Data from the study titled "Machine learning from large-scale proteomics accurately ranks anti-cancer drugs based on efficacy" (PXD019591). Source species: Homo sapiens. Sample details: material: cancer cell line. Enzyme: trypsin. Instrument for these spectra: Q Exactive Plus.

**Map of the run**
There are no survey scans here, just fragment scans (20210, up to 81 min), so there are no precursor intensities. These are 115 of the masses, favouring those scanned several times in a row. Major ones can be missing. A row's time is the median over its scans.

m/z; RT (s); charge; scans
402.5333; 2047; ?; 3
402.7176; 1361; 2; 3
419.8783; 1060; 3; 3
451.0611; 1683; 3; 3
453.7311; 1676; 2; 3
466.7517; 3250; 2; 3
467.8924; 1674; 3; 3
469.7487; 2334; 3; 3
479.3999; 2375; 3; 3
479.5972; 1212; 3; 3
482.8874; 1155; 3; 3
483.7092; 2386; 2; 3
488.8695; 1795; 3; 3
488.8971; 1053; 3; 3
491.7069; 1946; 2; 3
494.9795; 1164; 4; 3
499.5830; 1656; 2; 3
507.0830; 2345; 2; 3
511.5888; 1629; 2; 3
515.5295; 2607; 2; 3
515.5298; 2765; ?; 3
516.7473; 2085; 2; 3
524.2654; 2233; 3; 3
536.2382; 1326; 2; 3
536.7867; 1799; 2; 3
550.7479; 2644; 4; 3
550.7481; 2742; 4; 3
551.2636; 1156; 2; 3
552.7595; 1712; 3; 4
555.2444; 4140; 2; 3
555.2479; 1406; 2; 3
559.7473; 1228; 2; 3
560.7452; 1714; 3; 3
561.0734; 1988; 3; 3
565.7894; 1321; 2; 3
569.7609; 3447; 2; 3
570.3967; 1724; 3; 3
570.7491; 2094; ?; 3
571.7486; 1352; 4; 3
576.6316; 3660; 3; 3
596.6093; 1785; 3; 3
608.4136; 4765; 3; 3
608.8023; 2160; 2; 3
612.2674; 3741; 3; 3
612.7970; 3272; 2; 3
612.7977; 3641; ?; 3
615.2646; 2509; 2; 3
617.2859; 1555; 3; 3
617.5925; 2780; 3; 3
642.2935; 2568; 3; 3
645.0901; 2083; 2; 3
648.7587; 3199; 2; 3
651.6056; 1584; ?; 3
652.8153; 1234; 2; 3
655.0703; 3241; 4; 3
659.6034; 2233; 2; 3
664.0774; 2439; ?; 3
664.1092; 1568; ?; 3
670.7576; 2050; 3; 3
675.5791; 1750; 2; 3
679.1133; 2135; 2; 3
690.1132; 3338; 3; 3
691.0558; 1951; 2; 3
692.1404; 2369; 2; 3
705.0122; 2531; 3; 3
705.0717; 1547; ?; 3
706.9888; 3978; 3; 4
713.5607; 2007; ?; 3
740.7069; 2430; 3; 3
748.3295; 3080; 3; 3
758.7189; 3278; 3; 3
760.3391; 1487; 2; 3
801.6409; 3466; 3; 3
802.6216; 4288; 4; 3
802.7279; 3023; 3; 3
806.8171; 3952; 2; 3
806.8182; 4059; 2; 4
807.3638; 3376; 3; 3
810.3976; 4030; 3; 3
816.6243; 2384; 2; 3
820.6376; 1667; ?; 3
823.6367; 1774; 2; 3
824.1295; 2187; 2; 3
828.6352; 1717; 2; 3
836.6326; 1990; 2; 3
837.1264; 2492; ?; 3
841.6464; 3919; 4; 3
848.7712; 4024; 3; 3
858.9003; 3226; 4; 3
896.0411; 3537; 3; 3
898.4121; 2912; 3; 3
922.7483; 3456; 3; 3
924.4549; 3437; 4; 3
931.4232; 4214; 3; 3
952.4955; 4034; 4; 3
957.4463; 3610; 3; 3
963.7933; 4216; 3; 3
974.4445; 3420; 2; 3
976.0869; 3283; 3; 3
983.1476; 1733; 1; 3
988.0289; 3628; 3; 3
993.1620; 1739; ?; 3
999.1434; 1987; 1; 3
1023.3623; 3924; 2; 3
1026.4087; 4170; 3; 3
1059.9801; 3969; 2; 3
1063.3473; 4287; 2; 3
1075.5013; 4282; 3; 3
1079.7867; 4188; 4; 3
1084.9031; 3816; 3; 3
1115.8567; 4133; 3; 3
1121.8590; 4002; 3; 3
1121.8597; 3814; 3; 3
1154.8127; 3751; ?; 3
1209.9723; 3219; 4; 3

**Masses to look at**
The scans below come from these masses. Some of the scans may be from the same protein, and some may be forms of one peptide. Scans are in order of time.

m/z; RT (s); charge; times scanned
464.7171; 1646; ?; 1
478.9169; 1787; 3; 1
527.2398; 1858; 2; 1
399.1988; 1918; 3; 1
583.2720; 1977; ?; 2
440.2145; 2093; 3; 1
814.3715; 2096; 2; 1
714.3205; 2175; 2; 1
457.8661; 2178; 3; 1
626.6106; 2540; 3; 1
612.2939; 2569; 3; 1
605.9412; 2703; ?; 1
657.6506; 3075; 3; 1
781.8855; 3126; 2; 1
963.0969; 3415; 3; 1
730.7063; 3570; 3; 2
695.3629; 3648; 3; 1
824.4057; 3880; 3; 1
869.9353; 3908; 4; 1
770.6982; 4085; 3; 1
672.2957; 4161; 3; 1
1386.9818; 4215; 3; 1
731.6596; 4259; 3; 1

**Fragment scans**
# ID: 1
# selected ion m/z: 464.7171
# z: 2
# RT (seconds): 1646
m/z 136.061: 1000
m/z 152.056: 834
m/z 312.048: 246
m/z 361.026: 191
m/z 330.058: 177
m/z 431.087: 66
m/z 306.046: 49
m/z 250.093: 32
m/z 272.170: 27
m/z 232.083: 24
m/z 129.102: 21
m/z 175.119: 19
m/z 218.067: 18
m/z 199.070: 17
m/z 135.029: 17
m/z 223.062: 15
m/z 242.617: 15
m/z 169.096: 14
Fragment annotation: [(175.119, "y1"), (272.170, "y2")]
Proposed sequence: KY(+79.97)GDIPR
P(correct): 0.25
Source protein: U6 snRNA-associated Sm-like protein LSm1 (LSM1, O15116), if the peptide is right

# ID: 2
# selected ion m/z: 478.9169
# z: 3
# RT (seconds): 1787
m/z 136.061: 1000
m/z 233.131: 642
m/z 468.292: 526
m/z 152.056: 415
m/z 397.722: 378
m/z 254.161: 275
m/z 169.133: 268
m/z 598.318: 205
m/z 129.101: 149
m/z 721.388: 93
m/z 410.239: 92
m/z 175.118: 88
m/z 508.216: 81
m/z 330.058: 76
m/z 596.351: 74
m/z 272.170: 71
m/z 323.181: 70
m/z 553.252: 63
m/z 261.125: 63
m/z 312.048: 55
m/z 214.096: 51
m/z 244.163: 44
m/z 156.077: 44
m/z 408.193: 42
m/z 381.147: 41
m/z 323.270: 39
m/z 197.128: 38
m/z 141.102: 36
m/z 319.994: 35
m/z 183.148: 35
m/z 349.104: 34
Fragment annotation: [(175.118, "y1"), (272.170, "y2"), (468.292, "y4"), (596.351, "y5"), (254.161, "b2"), (323.181, "b3-H3PO4")]
Proposed sequence: RPS(+79.97)PLAHQPVPR
P(correct): 0.99
Source protein: Kinesin-like protein KIF13B (KIF13B, Q9NQT8)

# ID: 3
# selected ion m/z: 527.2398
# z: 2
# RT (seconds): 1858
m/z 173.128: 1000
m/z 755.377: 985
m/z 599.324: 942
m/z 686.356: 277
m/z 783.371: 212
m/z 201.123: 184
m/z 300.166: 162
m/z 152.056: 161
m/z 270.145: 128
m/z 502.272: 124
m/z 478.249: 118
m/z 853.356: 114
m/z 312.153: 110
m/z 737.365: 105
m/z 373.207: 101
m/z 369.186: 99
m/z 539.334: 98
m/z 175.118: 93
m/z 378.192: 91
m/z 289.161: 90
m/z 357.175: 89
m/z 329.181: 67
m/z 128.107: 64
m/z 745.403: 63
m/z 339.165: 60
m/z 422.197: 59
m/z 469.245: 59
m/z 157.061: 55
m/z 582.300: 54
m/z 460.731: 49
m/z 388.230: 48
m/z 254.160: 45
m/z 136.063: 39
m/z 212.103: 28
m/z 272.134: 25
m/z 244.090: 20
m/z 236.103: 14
Fragment annotation: [(175.118, "y1"), (289.161, "y2"), (388.230, "y3"), (502.272, "y4"), (599.324, "y5"), (300.166, "y5^2"), (686.356, "y6"), (853.356, "y7"), (201.123, "b2"), (272.134, "y2-NH3"), (582.300, "y5-NH3"), (755.377, "y7-H3PO4"), (378.192, "y7-H3PO4^2"), (270.145, "b3-H3PO4"), (357.175, "b4-H3PO4"), (173.128, "a2"), (478.249, "prec-H3PO4^2"), (212.103, "internal PN")]
Proposed sequence: SIS(+79.97)SPNVNR
P(correct): 0.98
Source protein: Kinesin-like protein KIF13B (KIF13B, Q9NQT8)

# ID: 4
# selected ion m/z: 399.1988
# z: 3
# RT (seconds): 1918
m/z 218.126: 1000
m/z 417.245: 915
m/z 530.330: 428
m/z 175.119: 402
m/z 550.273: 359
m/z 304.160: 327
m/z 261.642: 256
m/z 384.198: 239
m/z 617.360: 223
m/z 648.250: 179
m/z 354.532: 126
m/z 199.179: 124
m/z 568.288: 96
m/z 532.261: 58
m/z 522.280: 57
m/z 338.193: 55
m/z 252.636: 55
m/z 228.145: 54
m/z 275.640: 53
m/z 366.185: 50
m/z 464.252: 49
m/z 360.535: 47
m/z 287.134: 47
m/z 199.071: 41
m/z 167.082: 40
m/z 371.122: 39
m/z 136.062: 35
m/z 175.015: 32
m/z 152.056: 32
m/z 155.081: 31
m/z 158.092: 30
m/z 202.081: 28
Fragment annotation: [(175.119, "y1"), (304.160, "y2"), (417.245, "y3"), (530.330, "y4"), (617.360, "y5"), (228.145, "b2"), (158.092, "y1-NH3"), (287.134, "y2-NH3"), (384.198, "b4-H3PO4"), (568.288, "b6-H3PO4"), (648.250, "b6-H2O")]
Proposed sequence: RAS(+79.97)SPSLIER
P(correct): 0.55
Other contenders: RASS(+79.97)PSLIER, probability 0.40
Same sequence; the site is what is uncertain.
Source protein: Uncharacterized protein C1orf226 (C1orf226, A1L170)

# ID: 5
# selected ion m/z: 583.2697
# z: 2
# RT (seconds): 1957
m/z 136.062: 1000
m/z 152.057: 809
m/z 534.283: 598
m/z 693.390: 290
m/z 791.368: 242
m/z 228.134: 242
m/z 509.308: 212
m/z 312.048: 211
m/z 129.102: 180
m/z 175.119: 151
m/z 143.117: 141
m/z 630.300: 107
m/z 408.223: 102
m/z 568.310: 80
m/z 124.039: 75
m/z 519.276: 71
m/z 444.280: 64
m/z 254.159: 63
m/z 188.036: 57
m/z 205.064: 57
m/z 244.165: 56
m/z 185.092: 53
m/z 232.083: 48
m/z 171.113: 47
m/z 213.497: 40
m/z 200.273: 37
Fragment annotation: [(244.165, "y2"), (791.368, "y7"), (171.113, "b2"), (228.134, "b3"), (129.102, "y1-H2O"), (509.308, "y5-H3PO4"), (693.390, "y7-H3PO4"), (408.223, "b5-CH4SO"), (143.117, "a2"), (534.283, "prec-H3PO4^2")]
Proposed sequence: AVGM(+15.99)PSPVS(+79.97)PK
P(correct): 0.90
Other contenders: AVGM(+15.99)PS(+79.97)PVSPK, probability 0.10
Same sequence; the site is what is uncertain.
Source protein: AF4/FMR2 family member 4 (AFF4, Q9UHB7)

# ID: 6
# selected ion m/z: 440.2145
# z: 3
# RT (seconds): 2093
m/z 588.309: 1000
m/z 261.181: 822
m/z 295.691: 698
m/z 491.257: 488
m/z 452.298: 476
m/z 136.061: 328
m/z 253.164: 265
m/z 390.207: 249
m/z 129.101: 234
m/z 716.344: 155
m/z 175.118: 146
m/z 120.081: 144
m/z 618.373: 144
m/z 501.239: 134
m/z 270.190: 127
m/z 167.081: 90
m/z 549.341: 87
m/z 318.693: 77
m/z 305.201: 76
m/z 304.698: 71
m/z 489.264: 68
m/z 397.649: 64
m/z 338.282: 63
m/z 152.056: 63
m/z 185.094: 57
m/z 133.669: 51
Fragment annotation: -
Proposed sequence: unknown

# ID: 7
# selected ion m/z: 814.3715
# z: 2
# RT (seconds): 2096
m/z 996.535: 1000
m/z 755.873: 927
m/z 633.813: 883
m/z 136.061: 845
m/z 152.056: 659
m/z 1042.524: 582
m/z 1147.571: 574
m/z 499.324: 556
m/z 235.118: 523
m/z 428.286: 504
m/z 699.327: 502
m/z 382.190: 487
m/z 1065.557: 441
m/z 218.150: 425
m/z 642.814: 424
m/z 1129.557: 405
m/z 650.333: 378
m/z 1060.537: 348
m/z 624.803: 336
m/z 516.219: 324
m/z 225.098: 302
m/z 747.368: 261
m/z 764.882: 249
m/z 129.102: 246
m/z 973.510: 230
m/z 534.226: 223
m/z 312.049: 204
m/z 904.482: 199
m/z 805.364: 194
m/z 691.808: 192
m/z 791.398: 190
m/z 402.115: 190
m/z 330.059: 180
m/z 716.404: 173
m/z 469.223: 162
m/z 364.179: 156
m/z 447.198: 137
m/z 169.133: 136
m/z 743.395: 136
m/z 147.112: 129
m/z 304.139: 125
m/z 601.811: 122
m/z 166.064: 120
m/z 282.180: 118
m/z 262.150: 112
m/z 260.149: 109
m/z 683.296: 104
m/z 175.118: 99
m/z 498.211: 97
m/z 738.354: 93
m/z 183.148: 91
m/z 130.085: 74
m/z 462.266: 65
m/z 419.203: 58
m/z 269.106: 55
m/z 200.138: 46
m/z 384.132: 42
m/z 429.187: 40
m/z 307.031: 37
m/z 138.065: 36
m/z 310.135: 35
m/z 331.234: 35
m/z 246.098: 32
Fragment annotation: [(147.112, "y1"), (218.150, "y2"), (331.234, "y3"), (428.286, "y4"), (499.324, "y5"), (743.395, "y7"), (996.535, "y10"), (699.327, "y13^2"), (129.102, "y1-H2O"), (130.085, "y1-NH3"), (200.138, "y2-H2O"), (1065.557, "y11-H3PO4"), (601.811, "y12-H3PO4^2"), (650.333, "y13-H3PO4^2"), (447.198, "b4-H2O"), (534.226, "b5-H3PO4"), (516.219, "b10-H3PO4^2"), (805.364, "prec-H2O^2"), (282.180, "internal API"), (402.115, "internal PHS(+79.97)")]
Proposed sequence: ETPHS(+79.97)PGVEDAPIAK
P(correct): 0.99
Source protein: LIM domain and actin-binding protein 1 (LIMA1, Q9UHB6)

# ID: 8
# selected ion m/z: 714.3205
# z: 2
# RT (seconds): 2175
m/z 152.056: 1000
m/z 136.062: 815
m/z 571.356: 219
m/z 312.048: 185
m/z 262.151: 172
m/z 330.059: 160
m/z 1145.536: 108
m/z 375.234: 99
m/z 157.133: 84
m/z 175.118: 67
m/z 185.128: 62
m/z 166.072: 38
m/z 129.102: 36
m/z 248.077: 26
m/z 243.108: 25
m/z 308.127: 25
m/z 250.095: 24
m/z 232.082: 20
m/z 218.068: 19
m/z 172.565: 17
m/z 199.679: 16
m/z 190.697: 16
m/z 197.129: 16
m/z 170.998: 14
Fragment annotation: [(175.118, "y1"), (262.151, "y2"), (375.234, "y3"), (571.356, "y5"), (185.128, "b2"), (1145.536, "y12-H3PO4"), (157.133, "a2"), (243.108, "internal AGGG")]
Proposed sequence: IAGGGSSC(+57.02)S(+79.97)PVLSR
P(correct): 0.45
Other contenders: IAGGGS(+79.97)SC(+57.02)SPVLSR, probability 0.25; IAGGGSS(+79.97)C(+57.02)SPVLSR, probability 0.20
Same sequence; the site is what is uncertain.
Source protein: Huntingtin (HTT, P42858)

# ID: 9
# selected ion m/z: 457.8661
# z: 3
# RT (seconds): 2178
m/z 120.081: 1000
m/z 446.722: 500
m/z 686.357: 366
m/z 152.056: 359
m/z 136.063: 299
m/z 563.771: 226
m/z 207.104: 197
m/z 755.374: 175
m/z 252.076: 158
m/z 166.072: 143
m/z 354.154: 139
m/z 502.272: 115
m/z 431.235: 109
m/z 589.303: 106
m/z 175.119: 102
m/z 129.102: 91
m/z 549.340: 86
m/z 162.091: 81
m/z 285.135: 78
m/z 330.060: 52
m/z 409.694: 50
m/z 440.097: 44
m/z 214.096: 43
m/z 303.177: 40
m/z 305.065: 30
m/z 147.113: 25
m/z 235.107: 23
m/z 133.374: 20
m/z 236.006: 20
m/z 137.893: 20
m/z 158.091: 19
Fragment annotation: [(175.119, "y1"), (303.177, "y2"), (431.235, "y3"), (502.272, "y4"), (589.303, "y5"), (686.357, "y6"), (235.107, "b2"), (158.091, "y1-NH3"), (755.374, "y7-H3PO4"), (446.722, "y8-H3PO4^2"), (563.771, "y10-H3PO4^2"), (285.135, "internal FH"), (305.065, "internal HS(+79.97)"), (120.081, "imm. F")]
Proposed sequence: FSFHS(+79.97)PSAQQR
P(correct): 0.99
Source protein: Kinesin-like protein KIF13B (KIF13B, Q9NQT8)

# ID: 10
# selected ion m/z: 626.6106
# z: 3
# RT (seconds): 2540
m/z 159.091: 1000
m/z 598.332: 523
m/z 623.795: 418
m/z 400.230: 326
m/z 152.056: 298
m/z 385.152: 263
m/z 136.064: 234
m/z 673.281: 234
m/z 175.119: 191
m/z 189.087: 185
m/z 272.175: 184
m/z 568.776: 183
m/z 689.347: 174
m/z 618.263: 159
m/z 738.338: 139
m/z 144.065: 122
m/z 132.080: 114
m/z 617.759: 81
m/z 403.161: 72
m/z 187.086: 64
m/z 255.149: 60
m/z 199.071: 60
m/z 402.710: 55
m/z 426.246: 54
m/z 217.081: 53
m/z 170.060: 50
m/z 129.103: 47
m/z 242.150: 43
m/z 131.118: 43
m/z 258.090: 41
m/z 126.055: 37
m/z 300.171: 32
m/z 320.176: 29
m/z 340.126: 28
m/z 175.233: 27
Fragment annotation: [(175.119, "y1"), (400.230, "y3"), (598.332, "y5"), (617.759, "y11^2"), (738.338, "y13^2"), (217.081, "b2"), (403.161, "b3"), (402.710, "y7-H3PO4^2"), (568.776, "y11-H3PO4^2"), (673.281, "y12-NH3^2"), (689.347, "y13-H3PO4^2"), (199.071, "b2-H2O"), (385.152, "b3-H2O"), (189.087, "a2"), (242.150, "internal LQ"), (272.175, "internal WL-CO"), (300.171, "internal WL"), (159.091, "imm. W")]
Proposed sequence: DTWLQSASSHS(+79.97)PTPQR
P(correct): 0.80
Source protein: Dynamin-2 (DNM2, P50570), if the peptide is right

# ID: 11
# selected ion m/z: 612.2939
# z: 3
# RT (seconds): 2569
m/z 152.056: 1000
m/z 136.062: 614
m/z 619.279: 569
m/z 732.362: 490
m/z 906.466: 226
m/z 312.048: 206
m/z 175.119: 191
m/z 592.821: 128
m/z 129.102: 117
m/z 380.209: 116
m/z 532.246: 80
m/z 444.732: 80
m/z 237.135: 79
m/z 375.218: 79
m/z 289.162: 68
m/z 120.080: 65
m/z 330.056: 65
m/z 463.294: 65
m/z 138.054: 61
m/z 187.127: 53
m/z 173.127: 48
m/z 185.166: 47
Fragment annotation: [(175.119, "y1"), (289.162, "y3"), (532.246, "y5"), (619.279, "y6"), (732.362, "y7"), (237.135, "b2"), (906.466, "b9-H3PO4")]
Proposed sequence: HVILS(+79.97)GSTEVISNEGGR
P(correct): 0.40
Other contenders: HVILSGS(+79.97)TEVISNEGGR, probability 0.35; HVILSGST(+79.97)EVISNEGGR, probability 0.20
Same sequence; the site is what is uncertain.
Source protein: Inactive tyrosine-protein kinase PEAK1 (PEAK1, Q9H792)

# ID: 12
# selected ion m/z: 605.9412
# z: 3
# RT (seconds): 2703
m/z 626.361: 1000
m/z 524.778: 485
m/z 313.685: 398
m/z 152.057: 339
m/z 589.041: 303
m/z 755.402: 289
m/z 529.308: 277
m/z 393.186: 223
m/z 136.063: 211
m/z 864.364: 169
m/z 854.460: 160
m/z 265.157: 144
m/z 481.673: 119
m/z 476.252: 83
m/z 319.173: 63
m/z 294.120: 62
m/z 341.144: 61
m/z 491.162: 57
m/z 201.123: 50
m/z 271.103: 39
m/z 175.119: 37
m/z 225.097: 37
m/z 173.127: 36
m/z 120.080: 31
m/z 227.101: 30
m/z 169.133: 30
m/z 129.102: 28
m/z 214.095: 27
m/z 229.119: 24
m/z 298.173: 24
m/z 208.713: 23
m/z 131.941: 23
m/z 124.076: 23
Fragment annotation: [(175.119, "y1"), (319.173, "y3"), (529.308, "y5"), (265.157, "y5^2"), (626.361, "y6"), (313.685, "y6^2"), (755.402, "y7"), (225.097, "b2"), (491.162, "b4"), (481.673, "b8^2"), (294.120, "b3-H3PO4"), (393.186, "b4-H3PO4"), (864.364, "b8-H3PO4"), (173.127, "internal LS-CO"), (201.123, "internal LS"), (227.101, "internal PE"), (229.119, "internal VE"), (298.173, "internal PLS"), (341.144, "internal PEN")]
Proposed sequence: SHS(+79.97)VPENMVEPPLSGR
P(correct): 0.85
Other contenders: S(+79.97)HSVPENMVEPPLSGR, probability 0.15
Same sequence; the site is what is uncertain.
Source protein: Pleckstrin homology domain-containing family G member 3 (PLEKHG3, A1L390)

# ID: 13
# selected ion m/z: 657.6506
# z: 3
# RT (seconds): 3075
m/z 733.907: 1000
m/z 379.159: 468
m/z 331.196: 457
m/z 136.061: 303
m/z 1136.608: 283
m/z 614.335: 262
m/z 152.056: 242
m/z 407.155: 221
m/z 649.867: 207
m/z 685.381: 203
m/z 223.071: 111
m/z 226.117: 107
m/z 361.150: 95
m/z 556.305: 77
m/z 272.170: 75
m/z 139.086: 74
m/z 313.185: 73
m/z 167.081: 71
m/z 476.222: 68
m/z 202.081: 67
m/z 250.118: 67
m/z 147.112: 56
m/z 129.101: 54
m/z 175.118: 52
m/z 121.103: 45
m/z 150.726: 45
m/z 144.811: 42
Fragment annotation: [(147.112, "y1"), (331.196, "y3"), (556.305, "y5"), (649.867, "y12^2"), (685.381, "y13^2"), (733.907, "y14^2"), (129.101, "y1-H2O"), (313.185, "y3-H2O"), (223.071, "b2-H2O"), (407.155, "b4-H3PO4"), (226.117, "internal PQ")]
Proposed sequence: (-17.03)-QES(+79.97)PPAAAVRPFTPQPSK
P(correct): 0.90
Source protein: Apoptosis-stimulating of p53 protein 2 (TP53BP2, Q13625)

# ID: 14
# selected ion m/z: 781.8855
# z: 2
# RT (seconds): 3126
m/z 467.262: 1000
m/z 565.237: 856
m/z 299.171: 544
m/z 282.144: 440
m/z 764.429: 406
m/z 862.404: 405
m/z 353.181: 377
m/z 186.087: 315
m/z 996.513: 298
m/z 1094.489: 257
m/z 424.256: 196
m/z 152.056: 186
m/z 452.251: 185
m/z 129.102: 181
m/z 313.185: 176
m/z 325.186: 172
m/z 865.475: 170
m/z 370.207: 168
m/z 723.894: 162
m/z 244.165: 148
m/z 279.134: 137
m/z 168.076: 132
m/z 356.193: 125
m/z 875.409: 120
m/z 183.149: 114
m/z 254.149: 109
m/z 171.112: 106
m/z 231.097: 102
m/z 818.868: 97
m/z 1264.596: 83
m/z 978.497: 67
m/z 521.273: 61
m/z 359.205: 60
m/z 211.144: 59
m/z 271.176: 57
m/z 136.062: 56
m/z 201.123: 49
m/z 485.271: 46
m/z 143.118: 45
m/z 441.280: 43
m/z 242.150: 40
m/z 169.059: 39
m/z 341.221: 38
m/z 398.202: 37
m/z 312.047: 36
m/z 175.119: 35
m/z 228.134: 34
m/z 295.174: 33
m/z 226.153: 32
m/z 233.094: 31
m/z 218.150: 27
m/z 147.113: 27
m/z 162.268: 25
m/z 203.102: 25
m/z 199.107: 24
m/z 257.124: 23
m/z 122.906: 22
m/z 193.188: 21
Fragment annotation: [(147.113, "y1"), (244.165, "y2"), (565.237, "y5"), (862.404, "y8"), (1094.489, "y10"), (1264.596, "y12"), (186.087, "b2"), (299.171, "b3"), (370.207, "b4"), (129.102, "y1-H2O"), (226.153, "y2-H2O"), (313.185, "y3-H3PO4"), (467.262, "y5-H3PO4"), (764.429, "y8-H3PO4"), (865.475, "y9-H3PO4"), (996.513, "y10-H3PO4"), (168.076, "b2-H2O"), (169.059, "b2-NH3"), (282.144, "b3-NH3"), (353.181, "b4-NH3"), (452.251, "b5-NH3"), (271.176, "a3"), (143.118, "internal GI-CO"), (171.112, "internal GI"), (199.107, "internal TP"), (201.123, "internal TV"), (233.094, "internal MT"), (242.150, "internal GIA"), (254.149, "internal VPG")]
Proposed sequence: QGIAVMTPTVPGS(+79.97)PK
P(correct): 0.99
Source protein: SH3 and multiple ankyrin repeat domains protein 2 (SHANK2, Q9UPX8)

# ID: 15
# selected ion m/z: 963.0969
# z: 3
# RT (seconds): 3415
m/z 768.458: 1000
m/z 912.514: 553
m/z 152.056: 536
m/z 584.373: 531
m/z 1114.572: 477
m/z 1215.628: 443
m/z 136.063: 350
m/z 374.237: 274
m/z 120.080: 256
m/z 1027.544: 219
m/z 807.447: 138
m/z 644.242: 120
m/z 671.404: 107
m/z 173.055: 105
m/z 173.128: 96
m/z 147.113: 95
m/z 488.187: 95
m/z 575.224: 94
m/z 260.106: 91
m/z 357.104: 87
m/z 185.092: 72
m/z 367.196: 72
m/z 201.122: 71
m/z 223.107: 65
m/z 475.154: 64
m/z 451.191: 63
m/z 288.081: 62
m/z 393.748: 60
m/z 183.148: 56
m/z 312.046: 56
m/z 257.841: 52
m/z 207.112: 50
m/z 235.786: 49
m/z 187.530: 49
Fragment annotation: [(147.113, "y1"), (374.237, "y4"), (584.373, "y6"), (671.404, "y7"), (768.458, "y8"), (912.514, "y10"), (1027.544, "y11"), (1114.572, "y12"), (1215.628, "y13"), (260.106, "b2"), (488.187, "b4"), (575.224, "b5"), (644.242, "b6-H2O"), (173.055, "internal DG"), (173.128, "internal SI-CO"), (185.092, "internal SP"), (201.122, "internal SI"), (120.080, "imm. F")]
Proposed sequence: MQNNSSPSIS(+79.97)PNTSFTSDGSPSPLGGIK
P(correct): 0.45
Other contenders: MQNNSS(+79.97)PSISPNTSFTSDGSPSPLGGIK, probability 0.20; MQNNSSPS(+79.97)ISPNTSFTSDGSPSPLGGIK, probability 0.10; MQNNSSPSISPNTS(+79.97)FTSDGSPSPLGGIK, probability 0.05
Same sequence; the site is what is uncertain.
Source protein: 5'-3' exoribonuclease 2 (XRN2, Q9H0D6)

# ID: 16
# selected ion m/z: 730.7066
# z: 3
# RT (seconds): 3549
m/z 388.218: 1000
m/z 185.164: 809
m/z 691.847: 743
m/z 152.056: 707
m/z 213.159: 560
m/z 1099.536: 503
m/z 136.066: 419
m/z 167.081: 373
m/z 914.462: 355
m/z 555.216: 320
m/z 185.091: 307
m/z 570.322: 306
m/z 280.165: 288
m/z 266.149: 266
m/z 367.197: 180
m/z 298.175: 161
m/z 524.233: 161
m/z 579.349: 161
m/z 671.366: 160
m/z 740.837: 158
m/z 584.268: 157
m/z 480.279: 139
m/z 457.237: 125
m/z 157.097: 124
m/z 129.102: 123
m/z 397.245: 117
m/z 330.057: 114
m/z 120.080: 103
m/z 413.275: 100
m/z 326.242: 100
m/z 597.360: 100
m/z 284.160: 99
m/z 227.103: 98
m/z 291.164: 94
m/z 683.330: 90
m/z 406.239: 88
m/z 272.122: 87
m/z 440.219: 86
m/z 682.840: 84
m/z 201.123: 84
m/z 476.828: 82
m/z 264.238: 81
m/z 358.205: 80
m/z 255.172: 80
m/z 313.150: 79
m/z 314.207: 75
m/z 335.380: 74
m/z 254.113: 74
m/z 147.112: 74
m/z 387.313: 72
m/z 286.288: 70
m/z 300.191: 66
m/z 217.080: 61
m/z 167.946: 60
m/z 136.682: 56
Fragment annotation: [(147.112, "y1"), (291.164, "y3"), (388.218, "y4"), (555.216, "y5"), (740.837, "y14^2"), (213.159, "b2"), (326.242, "b3"), (413.275, "b4"), (597.360, "b6"), (129.102, "y1-H2O"), (457.237, "y5-H3PO4"), (570.322, "y6-H3PO4"), (671.366, "y7-H3PO4"), (914.462, "y9-H3PO4"), (1099.536, "y11-H3PO4"), (691.847, "y14-H3PO4^2"), (579.349, "b6-H2O"), (185.164, "a2"), (157.097, "internal VG"), (167.081, "internal SP-H2O"), (185.091, "internal SP"), (201.123, "internal LS"), (254.113, "internal SPS-H2O"), (266.149, "internal PSV-H2O"), (272.122, "internal SPS"), (280.165, "internal LSP-H2O"), (284.160, "internal PSV"), (298.175, "internal LSP"), (314.207, "internal LLS"), (397.245, "internal IPSV"), (584.268, "internal PSVGQD")]
Proposed sequence: VLLSPSIPSVGQDQTLS(+79.97)PGSK
P(correct): 0.99
Source protein: Apoptosis-stimulating of p53 protein 2 (TP53BP2, Q13625)

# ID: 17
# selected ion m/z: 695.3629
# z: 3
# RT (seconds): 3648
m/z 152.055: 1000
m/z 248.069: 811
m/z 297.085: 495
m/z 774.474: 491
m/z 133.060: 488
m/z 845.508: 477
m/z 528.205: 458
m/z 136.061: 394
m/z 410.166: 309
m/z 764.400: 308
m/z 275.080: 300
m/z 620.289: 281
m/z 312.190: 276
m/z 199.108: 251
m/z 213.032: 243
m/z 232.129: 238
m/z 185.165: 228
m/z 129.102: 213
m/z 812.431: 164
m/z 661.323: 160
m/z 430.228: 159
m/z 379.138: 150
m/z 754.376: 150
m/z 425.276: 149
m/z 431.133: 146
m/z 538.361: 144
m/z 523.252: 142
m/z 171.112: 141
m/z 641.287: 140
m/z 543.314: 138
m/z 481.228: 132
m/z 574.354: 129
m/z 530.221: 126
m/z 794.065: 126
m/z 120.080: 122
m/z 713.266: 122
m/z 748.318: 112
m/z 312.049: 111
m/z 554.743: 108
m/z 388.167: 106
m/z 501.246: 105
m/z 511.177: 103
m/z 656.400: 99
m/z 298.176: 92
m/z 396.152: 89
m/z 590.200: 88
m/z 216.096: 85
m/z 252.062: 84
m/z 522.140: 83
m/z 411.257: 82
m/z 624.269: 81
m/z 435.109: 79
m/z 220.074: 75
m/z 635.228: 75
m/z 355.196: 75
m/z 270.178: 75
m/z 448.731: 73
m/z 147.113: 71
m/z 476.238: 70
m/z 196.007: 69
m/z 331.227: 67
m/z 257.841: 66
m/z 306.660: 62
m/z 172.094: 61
Fragment annotation: [(147.113, "y1"), (574.354, "y6"), (774.474, "y8"), (845.508, "y9"), (620.289, "b12^2"), (129.102, "y1-H2O"), (554.743, "b11-H2O^2")]
Proposed sequence: RSATLSGS(+79.97)ATNLASLTAALAK
P(correct): 0.20
Other contenders: RSATLS(+79.97)GSATNLASLTAALAK, probability 0.15; RSATLSGSAT(+79.97)NLASLTAALAK, probability 0.15; RSAT(+79.97)LSGSATNLASLTAALAK, probability 0.10
Same sequence; the site is what is uncertain.
Source protein: Kinesin-like protein KIF13B (KIF13B, Q9NQT8), if the peptide is right

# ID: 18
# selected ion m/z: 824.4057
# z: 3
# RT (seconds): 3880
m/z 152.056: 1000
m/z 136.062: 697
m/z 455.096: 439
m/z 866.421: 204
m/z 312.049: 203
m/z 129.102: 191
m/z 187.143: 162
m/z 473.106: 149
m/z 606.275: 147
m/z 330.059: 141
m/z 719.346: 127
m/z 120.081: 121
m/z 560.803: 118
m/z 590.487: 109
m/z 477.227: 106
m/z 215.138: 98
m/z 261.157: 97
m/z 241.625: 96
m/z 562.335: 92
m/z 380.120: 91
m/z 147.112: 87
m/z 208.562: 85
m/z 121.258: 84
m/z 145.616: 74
Fragment annotation: [(147.112, "y1"), (261.157, "y2"), (477.227, "y4"), (606.275, "y5"), (719.346, "y6"), (866.421, "y7"), (129.102, "y1-H2O"), (120.081, "imm. F")]
Proposed sequence: IKTGS(+79.97)PGSEVVTLQQFLEESNK
P(correct): 0.55
Other contenders: IKTGSPGSEVVT(+79.97)LQQFLEESNK, probability 0.15; IKTGSPGS(+79.97)EVVTLQQFLEESNK, probability 0.10; IKT(+79.97)GSPGSEVVTLQQFLEESNK, probability 0.05
Same sequence; the site is what is uncertain.
Source protein: Girdin (CCDC88A, Q3V6T2)

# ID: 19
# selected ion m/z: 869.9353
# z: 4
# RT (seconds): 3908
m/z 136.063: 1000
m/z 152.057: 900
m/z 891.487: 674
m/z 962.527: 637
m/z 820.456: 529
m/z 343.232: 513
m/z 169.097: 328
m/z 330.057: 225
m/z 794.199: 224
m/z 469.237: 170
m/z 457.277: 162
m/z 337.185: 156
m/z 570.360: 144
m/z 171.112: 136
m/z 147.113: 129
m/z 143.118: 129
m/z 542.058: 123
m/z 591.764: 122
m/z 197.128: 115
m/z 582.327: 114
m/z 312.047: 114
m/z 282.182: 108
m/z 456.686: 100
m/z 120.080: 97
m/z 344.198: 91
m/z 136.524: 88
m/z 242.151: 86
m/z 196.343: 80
Fragment annotation: [(147.113, "y1"), (343.232, "y3"), (457.277, "y4"), (570.360, "y5"), (820.456, "y7"), (891.487, "y8"), (962.527, "y9"), (171.112, "b2"), (242.151, "b3"), (143.118, "a2"), (169.097, "internal AP"), (197.128, "internal PV"), (282.182, "internal IAP"), (337.185, "internal APAP"), (469.237, "internal PGLSN"), (582.327, "internal PGLSNL")]
Proposed sequence: GIAPAPALSVS(+79.97)PQNNHSPDPGLSNLAASYLNPVK
P(correct): 0.40
Other contenders: GIAPAPALSVSPQNNHS(+79.97)PDPGLSNLAASYLNPVK, probability 0.30; GIAPAPALS(+79.97)VSPQNNHSPDPGLSNLAASYLNPVK, probability 0.10; GIAPAPALSVSPQNNHSPDPGLS(+79.97)NLAASYLNPVK, probability 0.10
Same sequence; the site is what is uncertain.
Source protein: Kinesin-like protein KIF13B (KIF13B, Q9NQT8)

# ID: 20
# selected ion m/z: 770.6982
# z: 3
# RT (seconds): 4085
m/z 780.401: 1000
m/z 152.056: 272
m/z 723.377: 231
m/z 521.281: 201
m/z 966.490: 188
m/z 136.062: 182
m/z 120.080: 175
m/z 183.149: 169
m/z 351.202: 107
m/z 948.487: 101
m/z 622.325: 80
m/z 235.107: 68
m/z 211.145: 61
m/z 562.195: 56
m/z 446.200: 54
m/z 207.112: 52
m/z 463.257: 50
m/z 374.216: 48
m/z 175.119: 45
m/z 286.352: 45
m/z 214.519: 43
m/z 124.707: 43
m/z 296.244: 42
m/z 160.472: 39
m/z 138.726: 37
Fragment annotation: [(175.119, "y1"), (374.216, "y3"), (521.281, "y4"), (622.325, "y5"), (723.377, "y6"), (780.401, "y7"), (966.490, "y9"), (235.107, "b2"), (948.487, "y9-H2O"), (446.200, "b4-H2O"), (207.112, "a2"), (183.149, "internal PL-CO"), (211.145, "internal PL"), (120.080, "imm. F")]
Proposed sequence: SFTQSS(+79.97)PTFPLASVGTTFAQR
P(correct): 0.45
Other contenders: SFTQSSPT(+79.97)FPLASVGTTFAQR, probability 0.10; SFTQS(+79.97)SPTFPLASVGTTFAQR, probability 0.10; SFT(+79.97)QSSPTFPLASVGTTFAQR, probability 0.10
Same sequence; the site is what is uncertain.
Source protein: RNA-binding protein 20 (RBM20, Q5T481), if the peptide is right

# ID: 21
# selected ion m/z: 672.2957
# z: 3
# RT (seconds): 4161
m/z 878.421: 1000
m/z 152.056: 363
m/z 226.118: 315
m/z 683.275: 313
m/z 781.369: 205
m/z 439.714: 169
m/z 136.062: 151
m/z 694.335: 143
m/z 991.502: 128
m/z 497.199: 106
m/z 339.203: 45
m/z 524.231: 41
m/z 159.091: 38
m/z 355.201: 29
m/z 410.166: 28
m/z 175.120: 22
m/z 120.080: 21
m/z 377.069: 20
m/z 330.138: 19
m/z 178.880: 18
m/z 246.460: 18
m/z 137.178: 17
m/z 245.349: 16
Fragment annotation: [(175.120, "y1"), (524.231, "y4"), (694.335, "y6"), (781.369, "y7"), (878.421, "y8"), (439.714, "y8^2"), (991.502, "y9"), (226.118, "internal PQ"), (339.203, "internal PQL"), (159.091, "imm. W")]
Proposed sequence: S(+79.97)TSEGAWPQLPSGLSMMR
P(correct): 0.40
Other contenders: STS(+79.97)EGAWPQLPSGLSMMR, probability 0.30; ST(+79.97)SEGAWPQLPSGLSMMR, probability 0.20
Same sequence; the site is what is uncertain.
Source protein: Gasdermin-D (GSDMD, P57764)

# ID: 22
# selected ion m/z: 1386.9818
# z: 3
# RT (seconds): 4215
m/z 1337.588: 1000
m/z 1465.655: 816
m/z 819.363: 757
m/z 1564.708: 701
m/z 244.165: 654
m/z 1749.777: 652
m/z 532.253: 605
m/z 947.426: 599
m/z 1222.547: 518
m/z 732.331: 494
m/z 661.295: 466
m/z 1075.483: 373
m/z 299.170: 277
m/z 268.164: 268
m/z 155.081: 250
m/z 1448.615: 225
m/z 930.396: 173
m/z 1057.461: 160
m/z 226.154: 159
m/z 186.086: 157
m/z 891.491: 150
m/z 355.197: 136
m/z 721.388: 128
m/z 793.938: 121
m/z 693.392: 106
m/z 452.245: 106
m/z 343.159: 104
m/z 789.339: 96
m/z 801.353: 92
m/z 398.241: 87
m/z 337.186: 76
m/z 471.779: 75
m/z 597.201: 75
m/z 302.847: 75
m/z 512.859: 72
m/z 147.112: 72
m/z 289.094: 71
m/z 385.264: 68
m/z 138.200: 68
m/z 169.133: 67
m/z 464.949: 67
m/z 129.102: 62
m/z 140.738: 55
Fragment annotation: [(147.112, "y1"), (244.165, "y2"), (532.253, "y4"), (661.295, "y5"), (732.331, "y6"), (819.363, "y7"), (947.426, "y8"), (1075.483, "y9"), (1222.547, "y10"), (1337.588, "y11"), (1564.708, "y13"), (1749.777, "y15"), (155.081, "b2"), (268.164, "b3"), (452.245, "b5"), (721.388, "b8"), (891.491, "b10"), (129.102, "y1-H2O"), (226.154, "y2-H2O"), (355.197, "y3-NH3"), (801.353, "y7-H2O"), (930.396, "y8-NH3"), (1057.461, "y9-H2O"), (1448.615, "y12-NH3"), (693.392, "a8"), (186.086, "internal GQ"), (289.094, "internal C(+57.02)Q"), (299.170, "internal LGQ"), (343.159, "internal VQD"), (398.241, "internal LGQV")]
Proposed sequence: GPLPSPTAGLEESSGQGPSS(+79.97)PVALLGQVQDFQQSAEC(+57.02)QPK
P(correct): 0.50
Other contenders: GPLPSPTAGLEESSGQGPS(+79.97)SPVALLGQVQDFQQSAEC(+57.02)QPK, probability 0.15; GPLPSPTAGLEES(+79.97)SGQGPSSPVALLGQVQDFQQSAEC(+57.02)QPK, probability 0.15; GPLPSPTAGLEESS(+79.97)GQGPSSPVALLGQVQDFQQSAEC(+57.02)QPK, probability 0.10
Same sequence; the site is what is uncertain.
Source protein: Pleckstrin homology domain-containing family G member 3 (PLEKHG3, A1L390)

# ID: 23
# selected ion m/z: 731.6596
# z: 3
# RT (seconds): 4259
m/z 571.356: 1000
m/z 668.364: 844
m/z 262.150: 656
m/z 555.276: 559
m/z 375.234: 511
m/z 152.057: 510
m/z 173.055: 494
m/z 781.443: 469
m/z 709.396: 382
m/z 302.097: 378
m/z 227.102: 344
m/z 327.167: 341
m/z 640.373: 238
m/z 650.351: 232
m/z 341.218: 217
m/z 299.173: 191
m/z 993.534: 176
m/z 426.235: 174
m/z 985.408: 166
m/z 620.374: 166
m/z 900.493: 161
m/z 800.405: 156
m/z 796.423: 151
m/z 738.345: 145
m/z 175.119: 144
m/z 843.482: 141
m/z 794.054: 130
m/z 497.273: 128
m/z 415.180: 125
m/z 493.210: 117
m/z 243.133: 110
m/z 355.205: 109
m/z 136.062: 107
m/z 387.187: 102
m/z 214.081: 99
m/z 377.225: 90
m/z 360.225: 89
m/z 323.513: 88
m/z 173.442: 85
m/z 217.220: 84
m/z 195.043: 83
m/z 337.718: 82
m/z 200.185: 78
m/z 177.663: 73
Fragment annotation: [(175.119, "y1"), (262.150, "y2"), (375.234, "y3"), (571.356, "y5"), (738.345, "y6"), (985.408, "y8"), (493.210, "y8^2"), (640.373, "y6-H3PO4"), (800.405, "y7-H3PO4"), (214.081, "b3-H3PO4"), (327.167, "b4-H3PO4"), (426.235, "b5-H3PO4"), (555.276, "b6-H3PO4"), (668.364, "b7-H3PO4"), (781.443, "b8-H3PO4"), (243.133, "internal EL"), (299.173, "internal IAGG")]
Proposed sequence: S(+79.97)GSIVELIAGGGSSC(+57.02)S(+79.97)PVLSR
P(correct): 0.65
Other contenders: SGS(+79.97)IVELIAGGGSSC(+57.02)S(+79.97)PVLSR, probability 0.35
Same sequence; the site is what is uncertain.
Source protein: Huntingtin (HTT, P42858)

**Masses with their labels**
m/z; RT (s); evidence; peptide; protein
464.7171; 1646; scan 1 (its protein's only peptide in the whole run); KY(+79.97)GDIPR (only a guess); LSM1, if the peptide is right (rests on one peptide)
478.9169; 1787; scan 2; RPS(+79.97)PLAHQPVPR; KIF13B
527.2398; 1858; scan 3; SIS(+79.97)SPNVNR; KIF13B
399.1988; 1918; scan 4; RAS(+79.97)SPSLIER (site uncertain); C1orf226
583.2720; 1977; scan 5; AVGM(+15.99)PSPVS(+79.97)PK (site uncertain); AFF4
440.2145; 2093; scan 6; unassigned; -
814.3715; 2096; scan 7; ETPHS(+79.97)PGVEDAPIAK; LIMA1
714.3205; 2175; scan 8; IAGGGSSC(+57.02)S(+79.97)PVLSR (site uncertain); HTT
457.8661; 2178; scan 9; FSFHS(+79.97)PSAQQR; KIF13B
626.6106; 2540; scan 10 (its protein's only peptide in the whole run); DTWLQSASSHS(+79.97)PTPQR (uncertain); DNM2, if the peptide is right (rests on one peptide)
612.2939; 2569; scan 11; HVILS(+79.97)GSTEVISNEGGR (site uncertain); PEAK1
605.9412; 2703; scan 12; SHS(+79.97)VPENMVEPPLSGR (site uncertain); PLEKHG3
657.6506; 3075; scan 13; (-17.03)-QES(+79.97)PPAAAVRPFTPQPSK; TP53BP2
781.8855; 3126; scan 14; QGIAVMTPTVPGS(+79.97)PK; SHANK2
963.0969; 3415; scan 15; MQNNSSPSIS(+79.97)PNTSFTSDGSPSPLGGIK (site uncertain); XRN2
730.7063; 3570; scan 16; VLLSPSIPSVGQDQTLS(+79.97)PGSK; TP53BP2
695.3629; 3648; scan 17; RSATLSGS(+79.97)ATNLASLTAALAK (only a guess); KIF13B, if the peptide is right
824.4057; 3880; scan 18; IKTGS(+79.97)PGSEVVTLQQFLEESNK (site uncertain); CCDC88A
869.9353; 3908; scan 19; GIAPAPALSVS(+79.97)PQNNHSPDPGLSNLAASYLNPVK (site uncertain); KIF13B
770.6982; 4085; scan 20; SFTQSS(+79.97)PTFPLASVGTTFAQR (only a guess); RBM20, if the peptide is right
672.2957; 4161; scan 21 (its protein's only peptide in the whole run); S(+79.97)TSEGAWPQLPSGLSMMR (site uncertain); GSDMD (rests on one peptide)
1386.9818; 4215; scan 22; GPLPSPTAGLEESSGQGPSS(+79.97)PVALLGQVQDFQQSAEC(+57.02)QPK (site uncertain); PLEKHG3
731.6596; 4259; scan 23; S(+79.97)GSIVELIAGGGSSC(+57.02)S(+79.97)PVLSR (site uncertain); HTT

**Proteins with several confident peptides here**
- Scans 2, 3, 9 and 19: 4 peptides of Kinesin-like protein KIF13B (KIF13B, Q9NQT8). These scans cover residues 657-667, 1379-1387, 1422-1455 and 1479-1490 of its 1826 residues. Scan 17 may belong here too.
- Scans 8 and 23: 2 peptides of Huntingtin (HTT, P42858). These scans cover residues 417-437 of its 3142 residues.
- Scans 12 and 22: 2 peptides of Pleckstrin homology domain-containing family G member 3 (PLEKHG3, A1L390). These scans cover residues 1079-1094 and 1150-1189 of its 1219 residues.
- Scans 13 and 16: 2 peptides of Apoptosis-stimulating of p53 protein 2 (TP53BP2, Q13625). These scans cover residues 553-591 of its 1128 residues.